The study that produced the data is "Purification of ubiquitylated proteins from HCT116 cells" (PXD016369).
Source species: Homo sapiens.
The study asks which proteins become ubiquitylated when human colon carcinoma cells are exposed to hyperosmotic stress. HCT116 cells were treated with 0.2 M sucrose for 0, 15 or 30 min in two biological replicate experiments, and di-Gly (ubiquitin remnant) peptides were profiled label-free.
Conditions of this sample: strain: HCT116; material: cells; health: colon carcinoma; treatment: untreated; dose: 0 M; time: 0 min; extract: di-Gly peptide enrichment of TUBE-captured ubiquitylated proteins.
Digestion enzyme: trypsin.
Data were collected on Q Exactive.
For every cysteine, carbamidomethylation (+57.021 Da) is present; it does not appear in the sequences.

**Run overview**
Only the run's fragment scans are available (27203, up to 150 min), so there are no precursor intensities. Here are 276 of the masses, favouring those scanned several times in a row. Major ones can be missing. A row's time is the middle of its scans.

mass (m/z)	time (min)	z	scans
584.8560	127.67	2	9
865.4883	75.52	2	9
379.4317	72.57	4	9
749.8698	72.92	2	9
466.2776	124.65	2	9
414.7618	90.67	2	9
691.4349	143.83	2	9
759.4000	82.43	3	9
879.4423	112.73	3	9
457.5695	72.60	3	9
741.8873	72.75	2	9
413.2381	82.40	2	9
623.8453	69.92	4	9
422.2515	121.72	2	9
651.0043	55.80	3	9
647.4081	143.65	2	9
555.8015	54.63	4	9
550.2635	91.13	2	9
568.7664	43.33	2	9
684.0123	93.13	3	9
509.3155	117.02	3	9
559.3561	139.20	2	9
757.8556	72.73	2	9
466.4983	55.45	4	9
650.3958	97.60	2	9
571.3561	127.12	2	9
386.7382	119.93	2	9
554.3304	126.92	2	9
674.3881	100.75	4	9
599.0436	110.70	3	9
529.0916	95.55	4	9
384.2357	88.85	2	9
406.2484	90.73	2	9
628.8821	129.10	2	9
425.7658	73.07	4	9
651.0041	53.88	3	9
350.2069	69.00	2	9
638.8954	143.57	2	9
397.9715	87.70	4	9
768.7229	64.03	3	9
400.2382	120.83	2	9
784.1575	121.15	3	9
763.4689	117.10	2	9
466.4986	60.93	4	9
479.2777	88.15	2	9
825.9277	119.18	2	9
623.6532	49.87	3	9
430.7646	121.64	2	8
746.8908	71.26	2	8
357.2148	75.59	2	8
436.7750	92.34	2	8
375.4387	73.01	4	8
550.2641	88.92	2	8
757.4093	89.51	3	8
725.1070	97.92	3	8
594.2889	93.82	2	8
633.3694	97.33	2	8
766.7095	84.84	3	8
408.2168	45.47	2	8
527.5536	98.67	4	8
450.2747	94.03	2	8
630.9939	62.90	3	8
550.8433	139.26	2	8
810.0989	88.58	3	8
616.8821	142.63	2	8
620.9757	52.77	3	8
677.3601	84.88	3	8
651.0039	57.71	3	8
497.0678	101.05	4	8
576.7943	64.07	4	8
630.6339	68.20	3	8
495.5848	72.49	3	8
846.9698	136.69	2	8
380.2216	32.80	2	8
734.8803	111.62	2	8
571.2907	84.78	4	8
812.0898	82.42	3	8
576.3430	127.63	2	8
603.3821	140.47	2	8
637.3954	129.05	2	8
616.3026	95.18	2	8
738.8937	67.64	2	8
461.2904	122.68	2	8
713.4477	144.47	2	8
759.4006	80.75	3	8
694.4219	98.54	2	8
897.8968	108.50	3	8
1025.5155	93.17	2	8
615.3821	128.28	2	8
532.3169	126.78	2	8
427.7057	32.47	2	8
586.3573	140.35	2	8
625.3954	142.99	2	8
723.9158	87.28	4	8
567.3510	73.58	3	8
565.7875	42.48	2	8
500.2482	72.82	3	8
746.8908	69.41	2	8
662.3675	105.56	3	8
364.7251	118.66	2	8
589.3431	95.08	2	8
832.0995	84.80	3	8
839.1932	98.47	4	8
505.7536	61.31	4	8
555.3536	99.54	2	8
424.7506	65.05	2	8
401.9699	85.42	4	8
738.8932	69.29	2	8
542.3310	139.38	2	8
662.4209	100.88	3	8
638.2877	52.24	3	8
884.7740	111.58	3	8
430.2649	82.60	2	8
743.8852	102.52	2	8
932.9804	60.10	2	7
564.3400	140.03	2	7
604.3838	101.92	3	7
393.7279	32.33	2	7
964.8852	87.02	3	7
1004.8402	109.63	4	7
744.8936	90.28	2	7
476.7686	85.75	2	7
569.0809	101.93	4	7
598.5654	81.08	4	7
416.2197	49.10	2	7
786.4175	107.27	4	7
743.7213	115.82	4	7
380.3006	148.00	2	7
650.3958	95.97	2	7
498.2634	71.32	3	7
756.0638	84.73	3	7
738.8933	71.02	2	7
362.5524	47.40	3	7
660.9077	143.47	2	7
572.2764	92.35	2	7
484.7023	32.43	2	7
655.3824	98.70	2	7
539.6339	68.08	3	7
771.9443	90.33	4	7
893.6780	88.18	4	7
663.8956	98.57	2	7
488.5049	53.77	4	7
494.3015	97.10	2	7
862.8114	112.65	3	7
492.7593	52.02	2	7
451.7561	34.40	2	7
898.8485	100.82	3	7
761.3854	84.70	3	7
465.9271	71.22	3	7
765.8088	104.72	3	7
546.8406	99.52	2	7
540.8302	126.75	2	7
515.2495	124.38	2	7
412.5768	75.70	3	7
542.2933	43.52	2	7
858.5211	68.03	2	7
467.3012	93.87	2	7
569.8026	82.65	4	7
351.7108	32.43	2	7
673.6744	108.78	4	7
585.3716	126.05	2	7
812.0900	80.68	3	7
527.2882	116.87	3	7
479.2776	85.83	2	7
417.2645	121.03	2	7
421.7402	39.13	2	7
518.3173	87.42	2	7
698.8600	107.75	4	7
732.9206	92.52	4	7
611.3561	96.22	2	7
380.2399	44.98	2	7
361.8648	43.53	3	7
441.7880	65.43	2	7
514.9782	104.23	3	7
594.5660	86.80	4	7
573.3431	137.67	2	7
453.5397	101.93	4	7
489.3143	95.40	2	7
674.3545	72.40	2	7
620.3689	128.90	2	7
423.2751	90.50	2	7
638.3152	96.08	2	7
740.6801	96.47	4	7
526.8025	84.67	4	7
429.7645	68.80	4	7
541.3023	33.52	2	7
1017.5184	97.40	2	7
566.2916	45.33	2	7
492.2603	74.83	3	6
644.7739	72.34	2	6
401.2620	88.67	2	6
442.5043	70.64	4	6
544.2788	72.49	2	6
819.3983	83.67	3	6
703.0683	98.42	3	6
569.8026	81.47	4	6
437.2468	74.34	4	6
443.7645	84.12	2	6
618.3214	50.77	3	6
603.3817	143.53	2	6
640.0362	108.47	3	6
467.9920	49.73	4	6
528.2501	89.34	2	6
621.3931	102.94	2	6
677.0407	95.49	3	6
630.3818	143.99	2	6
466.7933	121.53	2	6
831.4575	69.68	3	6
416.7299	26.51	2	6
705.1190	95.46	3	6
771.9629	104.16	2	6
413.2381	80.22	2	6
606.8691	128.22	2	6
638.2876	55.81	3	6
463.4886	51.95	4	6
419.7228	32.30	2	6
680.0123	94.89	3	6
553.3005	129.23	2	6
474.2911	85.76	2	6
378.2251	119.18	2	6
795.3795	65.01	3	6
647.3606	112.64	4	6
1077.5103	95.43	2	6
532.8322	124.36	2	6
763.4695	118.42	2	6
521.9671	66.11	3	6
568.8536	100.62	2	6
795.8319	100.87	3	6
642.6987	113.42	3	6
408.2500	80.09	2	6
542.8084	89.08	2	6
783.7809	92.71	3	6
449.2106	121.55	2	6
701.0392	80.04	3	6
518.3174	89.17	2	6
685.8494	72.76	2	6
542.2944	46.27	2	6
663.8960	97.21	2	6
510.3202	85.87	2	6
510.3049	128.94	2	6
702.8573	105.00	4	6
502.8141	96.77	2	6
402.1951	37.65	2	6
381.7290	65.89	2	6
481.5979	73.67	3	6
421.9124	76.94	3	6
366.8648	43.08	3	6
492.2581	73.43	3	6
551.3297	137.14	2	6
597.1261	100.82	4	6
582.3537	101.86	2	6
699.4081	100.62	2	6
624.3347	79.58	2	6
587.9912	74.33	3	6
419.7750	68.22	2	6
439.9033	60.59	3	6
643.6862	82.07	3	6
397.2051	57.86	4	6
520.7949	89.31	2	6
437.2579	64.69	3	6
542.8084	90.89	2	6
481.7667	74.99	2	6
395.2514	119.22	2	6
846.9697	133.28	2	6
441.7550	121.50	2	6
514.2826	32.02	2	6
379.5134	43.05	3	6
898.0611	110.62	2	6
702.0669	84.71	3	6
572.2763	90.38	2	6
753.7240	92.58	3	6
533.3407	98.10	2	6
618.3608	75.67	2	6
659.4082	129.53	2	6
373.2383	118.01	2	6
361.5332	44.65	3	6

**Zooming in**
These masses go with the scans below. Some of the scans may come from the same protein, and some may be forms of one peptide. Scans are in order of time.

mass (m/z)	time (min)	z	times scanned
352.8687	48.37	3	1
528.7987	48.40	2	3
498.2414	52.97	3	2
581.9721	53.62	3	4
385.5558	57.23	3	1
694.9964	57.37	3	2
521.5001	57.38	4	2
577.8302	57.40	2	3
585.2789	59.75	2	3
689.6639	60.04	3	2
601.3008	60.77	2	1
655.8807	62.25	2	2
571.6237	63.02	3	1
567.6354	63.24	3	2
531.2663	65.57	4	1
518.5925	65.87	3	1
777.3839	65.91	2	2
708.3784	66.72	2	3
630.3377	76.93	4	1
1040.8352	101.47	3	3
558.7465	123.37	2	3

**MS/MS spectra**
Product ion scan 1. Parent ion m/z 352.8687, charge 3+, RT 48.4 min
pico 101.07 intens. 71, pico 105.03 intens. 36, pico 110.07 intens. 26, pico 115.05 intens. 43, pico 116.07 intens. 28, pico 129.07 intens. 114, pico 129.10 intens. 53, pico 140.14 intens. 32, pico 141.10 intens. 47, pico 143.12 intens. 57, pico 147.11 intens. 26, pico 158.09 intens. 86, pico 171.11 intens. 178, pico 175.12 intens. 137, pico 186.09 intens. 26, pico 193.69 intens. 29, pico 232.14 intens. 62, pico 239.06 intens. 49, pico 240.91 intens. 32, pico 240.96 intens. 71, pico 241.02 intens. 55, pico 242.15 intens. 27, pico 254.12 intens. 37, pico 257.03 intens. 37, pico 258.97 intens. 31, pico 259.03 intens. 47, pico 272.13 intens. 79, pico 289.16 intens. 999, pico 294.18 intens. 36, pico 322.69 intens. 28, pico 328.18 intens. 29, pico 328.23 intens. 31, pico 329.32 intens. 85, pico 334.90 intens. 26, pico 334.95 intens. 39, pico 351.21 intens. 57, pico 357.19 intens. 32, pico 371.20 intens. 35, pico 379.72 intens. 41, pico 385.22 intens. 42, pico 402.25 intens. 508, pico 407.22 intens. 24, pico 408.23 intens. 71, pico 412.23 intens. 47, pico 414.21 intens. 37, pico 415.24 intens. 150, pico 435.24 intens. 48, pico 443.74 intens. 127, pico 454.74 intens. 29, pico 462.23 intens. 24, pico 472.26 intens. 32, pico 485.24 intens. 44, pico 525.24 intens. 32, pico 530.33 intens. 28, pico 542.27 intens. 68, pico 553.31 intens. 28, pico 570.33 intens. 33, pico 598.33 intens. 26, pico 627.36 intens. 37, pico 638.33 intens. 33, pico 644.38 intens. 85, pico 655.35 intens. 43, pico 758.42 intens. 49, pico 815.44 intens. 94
Peptide: LGAGNK(gg)IGGR - very strong
Protein: Ribosomal RNA small subunit methyltransferase NEP1 (EMG1, Q92979)
Peak labels: [(101.07, "GA-CO internal"), (115.05, "GG internal"), (129.07, "GA internal"), (143.12, "a2"), (158.09, "y1-NH3"), (171.11, "b2"), (175.12, "y1"), (186.09, "GAG internal"), (232.14, "y2"), (242.15, "b3"), (272.13, "y3-NH3"), (289.16, "y3"), (322.69, "y5++"), (328.18, "b6++"), (357.19, "NK(gg) internal"), (371.20, "y6-NH3++"), (379.72, "y6++"), (385.22, "y4-NH3"), (402.25, "y4"), (408.23, "y7++"), (414.21, "GNK(gg) internal"), (435.24, "y8-NH3++"), (443.74, "y8++"), (472.26, "y9++"), (485.24, "AGNK(gg) internal"), (627.36, "y5-NH3"), (638.33, "b6-NH3"), (644.38, "y5"), (655.35, "b6"), (758.42, "y6"), (815.44, "y7")]

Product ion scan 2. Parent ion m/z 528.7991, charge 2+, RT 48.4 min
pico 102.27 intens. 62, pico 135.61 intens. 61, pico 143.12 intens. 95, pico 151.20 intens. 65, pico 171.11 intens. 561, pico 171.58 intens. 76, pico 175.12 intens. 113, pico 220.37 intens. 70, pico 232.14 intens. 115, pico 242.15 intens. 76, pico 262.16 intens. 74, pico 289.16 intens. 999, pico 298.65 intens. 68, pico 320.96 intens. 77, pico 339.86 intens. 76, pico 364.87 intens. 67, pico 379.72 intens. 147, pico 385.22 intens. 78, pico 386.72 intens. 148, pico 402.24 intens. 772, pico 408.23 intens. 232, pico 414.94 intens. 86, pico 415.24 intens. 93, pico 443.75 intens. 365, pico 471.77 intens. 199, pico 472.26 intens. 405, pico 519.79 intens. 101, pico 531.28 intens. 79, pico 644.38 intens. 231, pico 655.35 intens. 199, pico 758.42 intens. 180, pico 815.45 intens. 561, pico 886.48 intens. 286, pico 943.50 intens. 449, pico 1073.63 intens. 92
The same neutral mass as scan 1, in a different charge state and at about the same time. The peaks in common include scan 1's y4, y5, y6, y6++, y7, y7++, y8++ and y9++.
Peptide: LGAGNK(gg)IGGR - very strong
Protein: Ribosomal RNA small subunit methyltransferase NEP1 (EMG1, Q92979)
Peak labels: [(143.12, "a2"), (171.11, "b2"), (175.12, "y1"), (232.14, "y2"), (242.15, "b3"), (289.16, "y3"), (379.72, "y6++"), (385.22, "y4-NH3"), (402.24, "y4"), (408.23, "y7++"), (443.75, "y8++"), (472.26, "y9++"), (519.79, "parent-H2O++"), (644.38, "y5"), (655.35, "b6"), (758.42, "y6"), (815.45, "y7"), (886.48, "y8"), (943.50, "y9")]

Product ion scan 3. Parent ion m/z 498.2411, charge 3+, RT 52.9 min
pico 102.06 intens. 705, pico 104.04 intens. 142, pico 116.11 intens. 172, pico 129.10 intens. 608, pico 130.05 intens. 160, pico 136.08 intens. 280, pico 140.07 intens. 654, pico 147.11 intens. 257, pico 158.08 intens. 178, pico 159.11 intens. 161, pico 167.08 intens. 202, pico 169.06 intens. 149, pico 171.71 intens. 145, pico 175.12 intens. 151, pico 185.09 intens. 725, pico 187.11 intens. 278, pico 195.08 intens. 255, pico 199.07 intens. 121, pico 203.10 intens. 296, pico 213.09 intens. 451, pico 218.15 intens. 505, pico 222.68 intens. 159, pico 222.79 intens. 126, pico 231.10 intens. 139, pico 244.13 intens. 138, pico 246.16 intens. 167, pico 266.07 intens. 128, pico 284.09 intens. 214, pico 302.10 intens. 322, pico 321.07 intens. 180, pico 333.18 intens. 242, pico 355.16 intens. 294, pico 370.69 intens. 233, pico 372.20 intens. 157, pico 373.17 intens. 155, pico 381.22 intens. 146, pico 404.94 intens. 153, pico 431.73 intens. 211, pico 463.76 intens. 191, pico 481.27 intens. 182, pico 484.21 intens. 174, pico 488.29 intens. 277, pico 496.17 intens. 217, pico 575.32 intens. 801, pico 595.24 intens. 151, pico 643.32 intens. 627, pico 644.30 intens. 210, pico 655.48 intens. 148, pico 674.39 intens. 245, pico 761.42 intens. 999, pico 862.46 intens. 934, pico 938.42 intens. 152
Peptide: ETEGDVTSVK(gg)DAK - very strong
Protein: T-complex protein 1 subunit theta (CCT8, P50990)
Peak labels: [(102.06, "a1"), (129.10, "y1-H2O"), (147.11, "y1"), (159.11, "SV-CO internal"), (187.11, "SV internal"), (203.10, "a2"), (213.09, "b2-H2O"), (218.15, "y2"), (231.10, "b2"), (284.09, "EGD-H2O internal"), (302.10, "EGD internal"), (333.18, "y3"), (372.20, "y6-H2O++"), (373.17, "GDVT internal"), (431.73, "y7++"), (481.27, "y8++"), (575.32, "y4"), (674.39, "y5"), (761.42, "y6"), (862.46, "y7")]

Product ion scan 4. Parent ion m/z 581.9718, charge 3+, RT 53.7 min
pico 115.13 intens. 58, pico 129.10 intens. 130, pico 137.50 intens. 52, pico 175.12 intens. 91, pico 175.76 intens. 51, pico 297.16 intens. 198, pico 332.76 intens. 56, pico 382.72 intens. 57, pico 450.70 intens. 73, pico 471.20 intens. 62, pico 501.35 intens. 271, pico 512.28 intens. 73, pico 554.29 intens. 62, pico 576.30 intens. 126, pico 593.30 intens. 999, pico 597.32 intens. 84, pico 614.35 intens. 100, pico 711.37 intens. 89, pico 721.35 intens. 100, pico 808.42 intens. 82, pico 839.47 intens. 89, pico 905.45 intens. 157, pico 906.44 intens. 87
Peptide: KPLEEK(gg)PSQPYSAR - strong
Protein: Protocadherin Fat 1 (FAT1, Q14517)
Peak labels: [(175.12, "y1"), (297.16, "y5++"), (512.28, "b8++"), (576.30, "b9++"), (593.30, "y5"), (597.32, "b5"), (711.37, "PLEEK(gg) internal"), (721.35, "y6"), (808.42, "y13++"), (839.47, "b6"), (905.45, "y8")]

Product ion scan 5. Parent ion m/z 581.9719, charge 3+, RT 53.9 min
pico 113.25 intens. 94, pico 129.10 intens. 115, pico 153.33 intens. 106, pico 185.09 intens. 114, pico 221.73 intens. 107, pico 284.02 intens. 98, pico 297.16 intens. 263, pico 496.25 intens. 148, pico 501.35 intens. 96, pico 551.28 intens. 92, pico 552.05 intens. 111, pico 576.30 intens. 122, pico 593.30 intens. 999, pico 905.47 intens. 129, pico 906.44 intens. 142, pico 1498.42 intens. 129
Peptide: KPLEEK(gg)PSQPYSAR - weak; or K(gg)PLEEKPSQPYSAR - very weak
The doubt is over which residue is modified.
Protein: Protocadherin Fat 1 (FAT1, Q14517), if the peptide is right
Peak labels (first sequence): [(185.09, "PS internal"), (297.16, "y5++"), (496.25, "y4"), (576.30, "b9++"), (593.30, "y5")]

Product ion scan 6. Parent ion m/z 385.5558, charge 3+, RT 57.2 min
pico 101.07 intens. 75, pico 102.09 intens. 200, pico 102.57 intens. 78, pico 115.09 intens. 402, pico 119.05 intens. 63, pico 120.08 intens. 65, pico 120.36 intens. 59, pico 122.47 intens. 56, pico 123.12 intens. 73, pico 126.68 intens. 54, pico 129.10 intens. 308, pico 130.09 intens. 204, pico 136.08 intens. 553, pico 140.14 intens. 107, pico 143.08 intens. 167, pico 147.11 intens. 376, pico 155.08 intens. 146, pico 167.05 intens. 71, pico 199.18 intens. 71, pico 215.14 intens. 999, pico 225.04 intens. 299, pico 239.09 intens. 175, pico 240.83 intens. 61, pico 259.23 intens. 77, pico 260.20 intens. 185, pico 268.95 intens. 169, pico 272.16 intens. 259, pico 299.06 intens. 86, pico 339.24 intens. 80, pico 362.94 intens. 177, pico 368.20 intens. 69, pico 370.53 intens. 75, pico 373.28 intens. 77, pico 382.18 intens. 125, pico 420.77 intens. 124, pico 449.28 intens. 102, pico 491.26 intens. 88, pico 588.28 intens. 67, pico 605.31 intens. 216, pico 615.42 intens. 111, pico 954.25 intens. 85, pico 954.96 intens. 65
Peptide: AADGPQK(gg)LLK - very strong
Protein: Ribosomal RNA small subunit methyltransferase NEP1 (EMG1, Q92979)
Peak labels: [(101.07, "Imm-Q"), (115.09, "a2"), (129.10, "y1-H2O"), (130.09, "y1-NH3"), (143.08, "b2"), (147.11, "y1"), (260.20, "y2"), (373.28, "y3"), (420.77, "y6++"), (449.28, "y7++"), (615.42, "y4")]

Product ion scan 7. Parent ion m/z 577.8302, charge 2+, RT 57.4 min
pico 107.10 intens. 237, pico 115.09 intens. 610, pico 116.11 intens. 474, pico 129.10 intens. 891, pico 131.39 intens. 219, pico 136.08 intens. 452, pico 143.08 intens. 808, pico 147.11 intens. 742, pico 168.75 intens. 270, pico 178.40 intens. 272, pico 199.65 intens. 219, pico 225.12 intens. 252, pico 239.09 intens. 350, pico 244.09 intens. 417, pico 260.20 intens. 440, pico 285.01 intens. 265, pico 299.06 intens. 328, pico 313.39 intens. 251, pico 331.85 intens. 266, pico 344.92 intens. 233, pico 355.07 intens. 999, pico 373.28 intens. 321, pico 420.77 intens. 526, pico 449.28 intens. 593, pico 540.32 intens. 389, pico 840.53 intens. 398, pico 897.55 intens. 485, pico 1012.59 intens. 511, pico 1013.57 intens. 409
Same neutral mass as scan 6, at another charge and at about the same time. Recurring here: that scan's b2, y1, y2, y3, y6++ and y7++.
Peptide: AADGPQK(gg)LLK - very strong
Protein: Ribosomal RNA small subunit methyltransferase NEP1 (EMG1, Q92979)
Peak labels: [(115.09, "a2"), (129.10, "y1-H2O"), (143.08, "b2"), (147.11, "y1"), (244.09, "ADG internal"), (260.20, "y2"), (373.28, "y3"), (420.77, "y6++"), (449.28, "y7++"), (840.53, "y6"), (897.55, "y7")]

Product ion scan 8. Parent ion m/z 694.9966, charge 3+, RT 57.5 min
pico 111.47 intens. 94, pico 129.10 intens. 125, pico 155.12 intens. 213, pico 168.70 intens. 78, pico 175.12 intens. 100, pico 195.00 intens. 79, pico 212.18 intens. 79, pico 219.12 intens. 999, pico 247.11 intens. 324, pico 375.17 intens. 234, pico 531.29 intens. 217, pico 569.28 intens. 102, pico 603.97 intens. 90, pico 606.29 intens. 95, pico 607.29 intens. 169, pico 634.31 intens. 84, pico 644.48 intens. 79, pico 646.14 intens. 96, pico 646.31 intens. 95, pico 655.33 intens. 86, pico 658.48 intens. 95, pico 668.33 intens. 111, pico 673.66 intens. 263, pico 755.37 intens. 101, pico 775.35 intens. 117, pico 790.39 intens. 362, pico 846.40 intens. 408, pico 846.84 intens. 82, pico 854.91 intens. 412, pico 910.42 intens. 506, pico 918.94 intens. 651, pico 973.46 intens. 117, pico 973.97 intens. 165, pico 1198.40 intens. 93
Peptide: M(ox)VQEAEK(gg)YKAEDEVQR - weak; or M(ox)VQEAEKYK(gg)AEDEVQR - weak
The doubt is over which residue is modified.
Protein: Heat shock 70 kDa protein 1A (HSPA1A, P0DMV8)
Peak labels (first sequence): [(175.12, "y1"), (219.12, "a2"), (247.11, "b2"), (375.17, "b3"), (531.29, "y4"), (569.28, "y9++"), (606.29, "AEK(gg)Y internal"), (646.31, "y5"), (673.66, "parent-CH4SO+++"), (775.35, "y6"), (790.39, "y12++"), (846.40, "y7"), (854.91, "y13++"), (910.42, "y14-NH3++"), (918.94, "y14++")]

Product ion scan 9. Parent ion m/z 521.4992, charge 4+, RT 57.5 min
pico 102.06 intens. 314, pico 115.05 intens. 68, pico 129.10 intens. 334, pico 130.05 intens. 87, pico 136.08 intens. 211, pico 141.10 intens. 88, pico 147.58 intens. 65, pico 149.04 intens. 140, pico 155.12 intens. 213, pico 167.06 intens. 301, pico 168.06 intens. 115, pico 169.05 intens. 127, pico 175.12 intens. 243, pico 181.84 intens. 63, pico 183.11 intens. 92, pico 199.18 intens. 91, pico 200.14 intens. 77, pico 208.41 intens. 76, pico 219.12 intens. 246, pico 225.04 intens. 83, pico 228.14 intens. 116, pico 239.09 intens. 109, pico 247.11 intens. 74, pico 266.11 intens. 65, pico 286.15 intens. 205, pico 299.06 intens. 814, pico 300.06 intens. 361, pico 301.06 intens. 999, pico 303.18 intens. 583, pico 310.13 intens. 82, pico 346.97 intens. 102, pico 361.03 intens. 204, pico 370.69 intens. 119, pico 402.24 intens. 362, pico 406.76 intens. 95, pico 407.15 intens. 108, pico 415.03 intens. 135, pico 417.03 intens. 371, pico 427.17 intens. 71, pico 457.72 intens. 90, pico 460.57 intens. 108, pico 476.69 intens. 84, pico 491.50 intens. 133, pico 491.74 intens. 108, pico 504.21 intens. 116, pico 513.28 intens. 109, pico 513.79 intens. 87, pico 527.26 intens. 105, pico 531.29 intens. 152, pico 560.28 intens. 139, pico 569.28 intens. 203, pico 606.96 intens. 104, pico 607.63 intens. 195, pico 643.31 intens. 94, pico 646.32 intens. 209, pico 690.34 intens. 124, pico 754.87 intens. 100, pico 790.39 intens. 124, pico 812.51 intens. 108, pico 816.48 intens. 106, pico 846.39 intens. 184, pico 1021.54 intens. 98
Peptide: M(ox)VQEAEK(gg)YKAEDEVQR - strong; or M(ox)VQEAEKYK(gg)AEDEVQR - very weak
The doubt is over which residue is modified.
Protein: Heat shock 70 kDa protein 1A (HSPA1A, P0DMV8)
Peak labels (first sequence): [(102.06, "Imm-E"), (136.08, "Imm-Y"), (175.12, "y1"), (183.11, "b2-CH4SO"), (219.12, "a2"), (247.11, "b2"), (286.15, "y2-NH3"), (303.18, "y2"), (402.24, "y3"), (460.57, "y10+++"), (504.21, "b4"), (513.28, "y4-H2O"), (527.26, "y12+++"), (531.29, "y4"), (560.28, "y9-H2O++"), (569.28, "y9++"), (646.32, "y5"), (690.34, "y10++"), (754.87, "y11++"), (790.39, "y12++"), (846.39, "y7")]

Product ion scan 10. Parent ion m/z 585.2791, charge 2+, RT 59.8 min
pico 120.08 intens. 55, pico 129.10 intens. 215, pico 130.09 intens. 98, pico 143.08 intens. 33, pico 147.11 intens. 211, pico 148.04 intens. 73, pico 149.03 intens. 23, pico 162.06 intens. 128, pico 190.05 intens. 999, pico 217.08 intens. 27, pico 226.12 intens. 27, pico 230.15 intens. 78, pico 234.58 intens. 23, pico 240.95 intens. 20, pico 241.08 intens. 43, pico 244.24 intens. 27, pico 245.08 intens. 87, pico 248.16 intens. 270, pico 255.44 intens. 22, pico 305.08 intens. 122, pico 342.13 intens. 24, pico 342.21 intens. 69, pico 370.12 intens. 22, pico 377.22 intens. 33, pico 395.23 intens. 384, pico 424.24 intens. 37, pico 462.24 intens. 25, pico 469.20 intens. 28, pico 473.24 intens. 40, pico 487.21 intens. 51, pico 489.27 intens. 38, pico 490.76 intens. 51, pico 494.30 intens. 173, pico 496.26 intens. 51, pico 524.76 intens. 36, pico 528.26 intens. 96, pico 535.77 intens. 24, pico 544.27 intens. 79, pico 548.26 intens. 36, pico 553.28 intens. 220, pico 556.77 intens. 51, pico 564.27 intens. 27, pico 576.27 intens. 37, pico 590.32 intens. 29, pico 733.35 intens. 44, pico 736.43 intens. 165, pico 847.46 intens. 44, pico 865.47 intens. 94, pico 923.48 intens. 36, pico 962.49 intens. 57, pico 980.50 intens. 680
Peptide: (ac)-M(ox)DEK(gg)VFTK - very strong
Protein: Serine/threonine-protein phosphatase 2A catalytic subunit alpha isoform (PPP2CA, P67775)
Peak labels: [(120.08, "Imm-F"), (129.10, "y1-H2O"), (130.09, "y1-NH3"), (147.11, "y1"), (162.06, "a1"), (190.05, "b1"), (217.08, "DE-CO internal"), (230.15, "y2-H2O"), (241.08, "b2-CH4SO"), (245.08, "DE internal"), (248.16, "y2"), (305.08, "b2"), (342.21, "K(gg)V internal"), (370.12, "b3-CH4SO"), (377.22, "y3-H2O"), (395.23, "y3"), (424.24, "y6-H2O++"), (469.20, "DEK(gg)-H2O internal"), (487.21, "DEK(gg) internal"), (490.76, "y7++"), (494.30, "y4"), (553.28, "parent-CH4SO++"), (576.27, "parent-H2O++"), (590.32, "K(gg)VFT internal"), (736.43, "y5"), (847.46, "y6-H2O"), (865.47, "y6"), (962.49, "y7-H2O"), (980.50, "y7")]

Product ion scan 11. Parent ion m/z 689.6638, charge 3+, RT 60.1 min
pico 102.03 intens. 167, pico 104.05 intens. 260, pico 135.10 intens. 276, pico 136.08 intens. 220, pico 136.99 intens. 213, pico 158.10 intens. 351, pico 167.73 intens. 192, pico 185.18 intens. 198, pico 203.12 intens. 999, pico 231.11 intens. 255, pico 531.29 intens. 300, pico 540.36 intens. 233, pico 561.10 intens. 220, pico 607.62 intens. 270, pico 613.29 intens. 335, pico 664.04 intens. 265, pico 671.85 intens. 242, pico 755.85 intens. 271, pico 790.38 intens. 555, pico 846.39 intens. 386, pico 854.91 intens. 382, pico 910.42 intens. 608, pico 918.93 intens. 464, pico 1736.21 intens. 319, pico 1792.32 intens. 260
Compared with scan 9, the neutral mass is about 16.00 Da lighter. The peaks in common include that scan's y4, y7 and y12++. Shifted by that mass: that scan's b2 to 231.11.
Peptide: MVQEAEKYK(gg)AEDEVQR - weak; or MVQEAEK(gg)YKAEDEVQR - very weak
The doubt is over which residue is modified.
Protein: Heat shock 70 kDa protein 1A (HSPA1A, P0DMV8)
Peak labels (first sequence): [(104.05, "Imm-M"), (136.08, "Imm-Y"), (203.12, "a2"), (231.11, "b2"), (531.29, "y4"), (790.38, "y12++"), (846.39, "y7"), (854.91, "y13++"), (910.42, "y14-NH3++"), (918.93, "y14++")]

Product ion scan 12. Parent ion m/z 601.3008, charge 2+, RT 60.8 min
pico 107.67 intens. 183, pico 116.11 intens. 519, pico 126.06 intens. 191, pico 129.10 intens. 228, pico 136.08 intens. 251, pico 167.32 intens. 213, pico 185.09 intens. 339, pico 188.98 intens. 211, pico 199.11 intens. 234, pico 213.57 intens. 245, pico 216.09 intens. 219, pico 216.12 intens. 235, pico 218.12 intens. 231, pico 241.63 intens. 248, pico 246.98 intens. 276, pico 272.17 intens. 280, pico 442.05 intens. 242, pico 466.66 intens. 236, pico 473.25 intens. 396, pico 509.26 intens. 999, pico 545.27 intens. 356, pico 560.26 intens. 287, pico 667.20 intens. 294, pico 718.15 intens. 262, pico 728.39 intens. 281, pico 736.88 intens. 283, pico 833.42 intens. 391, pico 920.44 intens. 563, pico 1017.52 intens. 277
Peptide: (ac)-AAPSDGFK(gg)PR - strong
Protein: Ribosomal RNA small subunit methyltransferase NEP1 (EMG1, Q92979)
Peak labels: [(185.09, "b2"), (272.17, "y2"), (509.26, "y8++"), (833.42, "y6"), (920.44, "y7"), (1017.52, "y8")]

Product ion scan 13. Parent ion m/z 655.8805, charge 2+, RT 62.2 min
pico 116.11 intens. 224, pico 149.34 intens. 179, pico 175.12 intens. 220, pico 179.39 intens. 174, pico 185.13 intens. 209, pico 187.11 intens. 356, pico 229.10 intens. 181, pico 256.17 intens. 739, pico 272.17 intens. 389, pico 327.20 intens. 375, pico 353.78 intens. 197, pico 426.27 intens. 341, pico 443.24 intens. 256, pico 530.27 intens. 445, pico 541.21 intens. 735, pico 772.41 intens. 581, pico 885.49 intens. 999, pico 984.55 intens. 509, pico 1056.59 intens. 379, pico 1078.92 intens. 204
Peptide: AALAVLK(gg)SGNPR - very strong
Protein: Cyclin-A2 (CCNA2, P20248)
Peak labels: [(175.12, "y1"), (185.13, "AL internal"), (256.17, "b3"), (272.17, "y2"), (327.20, "b4"), (426.27, "b5"), (443.24, "y4"), (530.27, "y5"), (772.41, "y6"), (885.49, "y7"), (984.55, "y8")]

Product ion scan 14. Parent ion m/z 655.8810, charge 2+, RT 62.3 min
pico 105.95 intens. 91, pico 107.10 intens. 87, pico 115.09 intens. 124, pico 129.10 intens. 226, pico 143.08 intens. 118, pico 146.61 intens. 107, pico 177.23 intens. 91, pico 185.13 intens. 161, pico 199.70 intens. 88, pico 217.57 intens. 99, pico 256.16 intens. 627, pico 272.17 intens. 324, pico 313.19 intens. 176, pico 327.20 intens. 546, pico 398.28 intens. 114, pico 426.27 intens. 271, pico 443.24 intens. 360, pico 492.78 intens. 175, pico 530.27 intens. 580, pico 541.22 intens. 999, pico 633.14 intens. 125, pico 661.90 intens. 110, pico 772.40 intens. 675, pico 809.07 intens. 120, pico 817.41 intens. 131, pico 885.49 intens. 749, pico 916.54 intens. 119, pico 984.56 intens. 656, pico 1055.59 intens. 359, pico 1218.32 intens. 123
Same precursor as scan 13 and at about the same time. Recurring here: that scan's b4, b5, y2, y4, y5, y6, y7 and y8.
Peptide: AALAVLK(gg)SGNPR - very strong
Protein: Cyclin-A2 (CCNA2, P20248)
Peak labels: [(115.09, "a2"), (143.08, "b2"), (185.13, "AL internal"), (256.16, "b3"), (272.17, "y2"), (327.20, "b4"), (398.28, "a5"), (426.27, "b5"), (443.24, "y4"), (492.78, "y8++"), (530.27, "y5"), (772.40, "y6"), (885.49, "y7"), (984.56, "y8"), (1055.59, "y9")]

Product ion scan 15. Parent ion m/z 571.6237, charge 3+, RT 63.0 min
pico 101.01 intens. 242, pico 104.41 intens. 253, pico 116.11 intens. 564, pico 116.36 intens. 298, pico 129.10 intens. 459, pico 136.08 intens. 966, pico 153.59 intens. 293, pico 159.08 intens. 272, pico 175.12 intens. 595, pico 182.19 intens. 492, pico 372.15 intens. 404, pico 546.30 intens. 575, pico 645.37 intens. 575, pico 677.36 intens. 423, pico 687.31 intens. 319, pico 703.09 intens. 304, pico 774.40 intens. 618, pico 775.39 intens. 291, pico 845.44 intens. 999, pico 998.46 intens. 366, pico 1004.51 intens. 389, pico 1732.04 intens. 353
Peptide: QDQPGALSAAEVEK(gg)R - strong
Protein: ADP-ribosylation factor-like protein 4D (ARL4D, P49703)
Peak labels: [(175.12, "y1"), (372.15, "b3"), (546.30, "y3"), (645.37, "y4"), (774.40, "y5"), (845.44, "y6")]

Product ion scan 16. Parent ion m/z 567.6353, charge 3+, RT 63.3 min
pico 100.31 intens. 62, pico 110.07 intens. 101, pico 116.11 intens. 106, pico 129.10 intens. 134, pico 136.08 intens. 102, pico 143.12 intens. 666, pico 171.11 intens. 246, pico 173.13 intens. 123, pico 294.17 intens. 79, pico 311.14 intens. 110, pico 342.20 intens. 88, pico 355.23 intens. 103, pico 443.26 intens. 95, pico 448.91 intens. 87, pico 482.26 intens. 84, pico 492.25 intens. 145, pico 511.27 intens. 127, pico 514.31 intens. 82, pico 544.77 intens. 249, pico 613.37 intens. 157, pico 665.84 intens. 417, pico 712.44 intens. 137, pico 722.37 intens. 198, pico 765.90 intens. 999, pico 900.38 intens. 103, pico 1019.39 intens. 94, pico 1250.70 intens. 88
Peptide: GISIK(gg)LQEEERER - strong
Protein: Small ribosomal subunit protein eS17 (RPS17, P08708)
Peak labels: [(143.12, "a2"), (171.11, "b2"), (544.77, "y8++"), (665.84, "y9++"), (722.37, "y10++"), (765.90, "y11++")]

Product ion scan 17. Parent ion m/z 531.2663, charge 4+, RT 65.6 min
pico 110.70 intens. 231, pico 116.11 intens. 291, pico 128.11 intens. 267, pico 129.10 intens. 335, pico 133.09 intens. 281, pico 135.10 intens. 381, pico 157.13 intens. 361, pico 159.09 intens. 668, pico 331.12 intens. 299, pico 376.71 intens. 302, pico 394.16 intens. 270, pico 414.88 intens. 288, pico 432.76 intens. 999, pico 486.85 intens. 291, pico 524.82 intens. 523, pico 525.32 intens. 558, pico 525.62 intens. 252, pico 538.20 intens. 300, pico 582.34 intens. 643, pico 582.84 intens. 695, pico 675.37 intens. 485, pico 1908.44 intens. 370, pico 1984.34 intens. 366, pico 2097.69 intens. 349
Peptide: SGGEQAQDWDALPPK(gg)RPR - strong
Protein: Ribosomal RNA small subunit methyltransferase NEP1 (EMG1, Q92979)
Peak labels: [(159.09, "Imm-W"), (331.12, "b4"), (432.76, "y6++"), (524.82, "y8++"), (525.32, "y8++ iso1"), (582.34, "y9++"), (582.84, "y9++ iso1"), (675.37, "y10++")]

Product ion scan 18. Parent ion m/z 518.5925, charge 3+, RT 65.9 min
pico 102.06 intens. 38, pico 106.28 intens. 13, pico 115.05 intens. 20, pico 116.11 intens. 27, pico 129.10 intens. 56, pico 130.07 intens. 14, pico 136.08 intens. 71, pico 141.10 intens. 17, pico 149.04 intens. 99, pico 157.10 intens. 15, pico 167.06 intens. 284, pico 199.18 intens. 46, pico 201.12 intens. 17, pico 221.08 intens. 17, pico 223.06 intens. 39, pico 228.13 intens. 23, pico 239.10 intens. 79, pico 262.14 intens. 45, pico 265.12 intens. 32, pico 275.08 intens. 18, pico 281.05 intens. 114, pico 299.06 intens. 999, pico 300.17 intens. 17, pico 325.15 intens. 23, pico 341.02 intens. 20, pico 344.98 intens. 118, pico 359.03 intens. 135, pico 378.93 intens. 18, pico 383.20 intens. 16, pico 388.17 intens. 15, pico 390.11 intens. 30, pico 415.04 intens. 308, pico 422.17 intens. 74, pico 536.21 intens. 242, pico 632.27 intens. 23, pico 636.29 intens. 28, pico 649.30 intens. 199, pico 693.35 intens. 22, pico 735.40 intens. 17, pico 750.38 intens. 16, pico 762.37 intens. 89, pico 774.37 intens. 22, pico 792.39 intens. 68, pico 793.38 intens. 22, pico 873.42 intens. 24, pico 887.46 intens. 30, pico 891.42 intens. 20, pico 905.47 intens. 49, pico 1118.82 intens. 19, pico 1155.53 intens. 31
Peptide: VGK(gg)TYELLNCDK - very strong
Protein: Ribosomal RNA small subunit methyltransferase NEP1 (EMG1, Q92979)
Peak labels: [(102.06, "Imm-E"), (129.10, "a2"), (136.08, "Imm-Y"), (157.10, "b2"), (262.14, "y2"), (325.15, "y5++"), (390.11, "NCD internal"), (422.17, "y3"), (536.21, "y4"), (632.27, "y5-NH3"), (636.29, "K(gg)TYE internal"), (649.30, "y5"), (762.37, "y6"), (774.37, "b6-H2O"), (792.39, "b6"), (873.42, "y7-H2O"), (887.46, "b7-H2O"), (891.42, "y7"), (905.47, "b7"), (1155.53, "y9")]

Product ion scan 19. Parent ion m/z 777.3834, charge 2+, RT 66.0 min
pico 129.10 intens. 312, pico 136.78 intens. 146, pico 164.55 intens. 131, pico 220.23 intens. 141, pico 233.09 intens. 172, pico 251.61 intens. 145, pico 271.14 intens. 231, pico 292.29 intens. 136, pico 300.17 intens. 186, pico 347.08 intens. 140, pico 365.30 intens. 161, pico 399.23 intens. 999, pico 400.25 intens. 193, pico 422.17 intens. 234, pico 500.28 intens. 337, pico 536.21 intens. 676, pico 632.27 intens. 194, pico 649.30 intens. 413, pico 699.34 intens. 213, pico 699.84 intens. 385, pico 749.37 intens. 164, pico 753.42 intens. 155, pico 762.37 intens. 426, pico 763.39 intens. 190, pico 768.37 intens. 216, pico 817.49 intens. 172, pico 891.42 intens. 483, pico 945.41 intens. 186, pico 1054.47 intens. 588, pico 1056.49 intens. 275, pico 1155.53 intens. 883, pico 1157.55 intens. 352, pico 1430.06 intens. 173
Same neutral mass as scan 18, in a different charge state and at about the same time. The peaks in common include scan 18's y3, y4, y5, y6, y7 and y9.
Peptide: VGK(gg)TYELLNCDK - very strong
Protein: Ribosomal RNA small subunit methyltransferase NEP1 (EMG1, Q92979)
Peak labels: [(129.10, "a2"), (300.17, "GK(gg) internal"), (399.23, "b3"), (422.17, "y3"), (500.28, "b4"), (536.21, "y4"), (632.27, "y5-NH3"), (649.30, "y5"), (699.34, "y10++"), (762.37, "y6"), (768.37, "parent-H2O++"), (891.42, "y7"), (1054.47, "y8"), (1155.53, "y9")]

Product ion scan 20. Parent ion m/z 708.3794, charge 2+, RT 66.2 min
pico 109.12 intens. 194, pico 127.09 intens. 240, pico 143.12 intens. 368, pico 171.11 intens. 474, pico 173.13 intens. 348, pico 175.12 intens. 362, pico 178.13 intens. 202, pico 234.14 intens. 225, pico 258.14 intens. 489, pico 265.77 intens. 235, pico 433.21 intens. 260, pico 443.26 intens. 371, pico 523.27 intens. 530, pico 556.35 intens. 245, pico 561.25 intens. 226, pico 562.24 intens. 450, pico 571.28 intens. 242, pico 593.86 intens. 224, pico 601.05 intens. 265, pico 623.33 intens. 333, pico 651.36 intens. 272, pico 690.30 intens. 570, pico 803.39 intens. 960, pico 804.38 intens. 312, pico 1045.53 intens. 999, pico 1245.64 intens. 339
Relative to scan 16, the neutral mass is about 285.14 Da lighter. Recurring here: that scan's b2. Shifted by that mass, divided by the ion's charge: that scan's y9++ to 523.27 (y7++ here), y11++ to 623.33 (y9++ here).
Peptide: GISIK(gg)LQEEER - very strong
Protein: Small ribosomal subunit protein eS17 (RPS17, P08708)
Peak labels: [(143.12, "a2"), (171.11, "b2"), (175.12, "y1"), (258.14, "b3"), (433.21, "y3"), (443.26, "SIK(gg) internal"), (523.27, "y7++"), (562.24, "y4"), (623.33, "y9++"), (690.30, "y5"), (803.39, "y6"), (1045.53, "y7"), (1245.64, "y9")]

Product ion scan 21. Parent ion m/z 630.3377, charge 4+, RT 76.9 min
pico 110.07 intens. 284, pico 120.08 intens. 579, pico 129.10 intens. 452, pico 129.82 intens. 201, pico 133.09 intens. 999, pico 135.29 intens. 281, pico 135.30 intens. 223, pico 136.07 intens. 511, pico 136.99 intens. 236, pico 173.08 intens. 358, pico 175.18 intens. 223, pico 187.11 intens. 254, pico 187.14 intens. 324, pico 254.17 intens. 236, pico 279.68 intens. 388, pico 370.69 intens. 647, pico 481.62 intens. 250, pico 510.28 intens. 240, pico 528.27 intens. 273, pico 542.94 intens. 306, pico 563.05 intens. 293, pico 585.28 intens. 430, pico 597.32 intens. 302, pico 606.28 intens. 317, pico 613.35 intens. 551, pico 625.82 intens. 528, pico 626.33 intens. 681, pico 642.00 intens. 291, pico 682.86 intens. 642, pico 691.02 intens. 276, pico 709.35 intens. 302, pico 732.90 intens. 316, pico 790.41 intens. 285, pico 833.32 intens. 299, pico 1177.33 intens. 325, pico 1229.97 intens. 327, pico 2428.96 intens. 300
Peptide: no peptide assigned

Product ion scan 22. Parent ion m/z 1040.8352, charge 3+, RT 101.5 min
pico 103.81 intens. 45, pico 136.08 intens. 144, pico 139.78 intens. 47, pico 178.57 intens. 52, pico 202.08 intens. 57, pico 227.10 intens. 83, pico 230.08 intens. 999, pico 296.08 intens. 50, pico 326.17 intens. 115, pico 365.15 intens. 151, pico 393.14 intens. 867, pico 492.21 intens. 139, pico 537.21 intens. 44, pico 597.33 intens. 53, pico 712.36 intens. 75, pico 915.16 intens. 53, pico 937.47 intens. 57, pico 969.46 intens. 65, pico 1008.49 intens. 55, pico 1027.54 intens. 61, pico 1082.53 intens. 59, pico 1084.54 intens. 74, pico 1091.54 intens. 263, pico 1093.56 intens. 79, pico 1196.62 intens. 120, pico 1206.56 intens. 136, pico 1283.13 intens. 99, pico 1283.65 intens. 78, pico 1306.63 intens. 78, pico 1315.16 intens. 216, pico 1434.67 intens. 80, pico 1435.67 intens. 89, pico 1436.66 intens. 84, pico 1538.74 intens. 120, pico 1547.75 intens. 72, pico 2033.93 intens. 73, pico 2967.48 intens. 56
Peptide: DNYVPEVSALDQEIIEVDPDTK(gg)EM(ox)LK - strong; or DNYVPEVSALDQEIIEVDPDTKEM(ox)LK(gg) - very weak
The doubt is over which residue is modified.
Protein: Small ribosomal subunit protein eS17 (RPS17, P08708)
Peak labels (first sequence): [(136.08, "Imm-Y"), (202.08, "a2"), (227.10, "PE internal"), (230.08, "b2"), (326.17, "VPE internal"), (365.15, "a3"), (393.14, "b3"), (492.21, "b4"), (597.33, "PEVSAL internal"), (1027.54, "y8-CH4SO"), (1091.54, "y8"), (1206.56, "y9"), (1306.63, "y22-NH3++"), (1434.67, "y11"), (1435.67, "y11 iso1"), (1547.75, "y12")]

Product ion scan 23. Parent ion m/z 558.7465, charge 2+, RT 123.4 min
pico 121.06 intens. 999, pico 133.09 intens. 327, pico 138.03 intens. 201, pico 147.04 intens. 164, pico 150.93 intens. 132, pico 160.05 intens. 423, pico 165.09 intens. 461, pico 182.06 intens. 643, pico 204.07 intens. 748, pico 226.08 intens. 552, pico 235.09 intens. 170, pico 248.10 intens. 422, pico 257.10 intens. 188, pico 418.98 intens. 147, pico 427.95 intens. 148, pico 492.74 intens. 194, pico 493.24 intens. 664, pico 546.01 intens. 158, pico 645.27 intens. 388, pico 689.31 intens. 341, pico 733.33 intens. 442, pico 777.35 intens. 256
Peptide: not identified

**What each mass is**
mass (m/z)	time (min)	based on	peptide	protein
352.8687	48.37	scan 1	LGAGNK(gg)IGGR	EMG1
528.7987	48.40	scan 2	LGAGNK(gg)IGGR	EMG1
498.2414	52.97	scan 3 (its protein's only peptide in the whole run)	ETEGDVTSVK(gg)DAK	CCT8 (rests on one peptide)
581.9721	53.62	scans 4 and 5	KPLEEK(gg)PSQPYSAR	FAT1
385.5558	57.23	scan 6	AADGPQK(gg)LLK	EMG1
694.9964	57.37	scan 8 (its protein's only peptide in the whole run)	M(ox)VQEAEK(gg)YKAEDEVQR (site uncertain)	HSPA1A (rests on one peptide)
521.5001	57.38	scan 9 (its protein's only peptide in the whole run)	M(ox)VQEAEK(gg)YKAEDEVQR (site uncertain)	HSPA1A (rests on one peptide)
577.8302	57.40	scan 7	AADGPQK(gg)LLK	EMG1
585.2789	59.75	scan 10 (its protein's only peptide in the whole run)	(ac)-M(ox)DEK(gg)VFTK	PPP2CA (rests on one peptide)
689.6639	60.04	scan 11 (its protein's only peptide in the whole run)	MVQEAEKYK(gg)AEDEVQR (site uncertain)	HSPA1A (rests on one peptide)
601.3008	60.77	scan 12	(ac)-AAPSDGFK(gg)PR	EMG1
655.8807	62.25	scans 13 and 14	AALAVLK(gg)SGNPR	CCNA2
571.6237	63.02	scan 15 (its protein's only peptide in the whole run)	QDQPGALSAAEVEK(gg)R	ARL4D (rests on one peptide)
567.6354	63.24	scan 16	GISIK(gg)LQEEERER	RPS17
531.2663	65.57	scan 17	SGGEQAQDWDALPPK(gg)RPR	EMG1
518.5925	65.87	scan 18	VGK(gg)TYELLNCDK	EMG1
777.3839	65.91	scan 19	VGK(gg)TYELLNCDK	EMG1
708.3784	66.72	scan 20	GISIK(gg)LQEEER	RPS17
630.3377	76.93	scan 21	not assigned	-
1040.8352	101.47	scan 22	DNYVPEVSALDQEIIEVDPDTK(gg)EM(ox)LK (site uncertain)	RPS17
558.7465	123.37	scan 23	not assigned	-

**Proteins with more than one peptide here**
- Scans 1, 2, 6, 7, 12, 17, 18 and 19: 5 peptides of Ribosomal RNA small subunit methyltransferase NEP1 (EMG1, Q92979). These scans cover residues 2-11, 14-41, 57-68 and 148-157 of its 244 residues.
- Scans 16, 20 and 22: 3 peptides of Small ribosomal subunit protein eS17 (RPS17, P08708). These scans cover residues 68-80 and 82-107 of its 135 residues.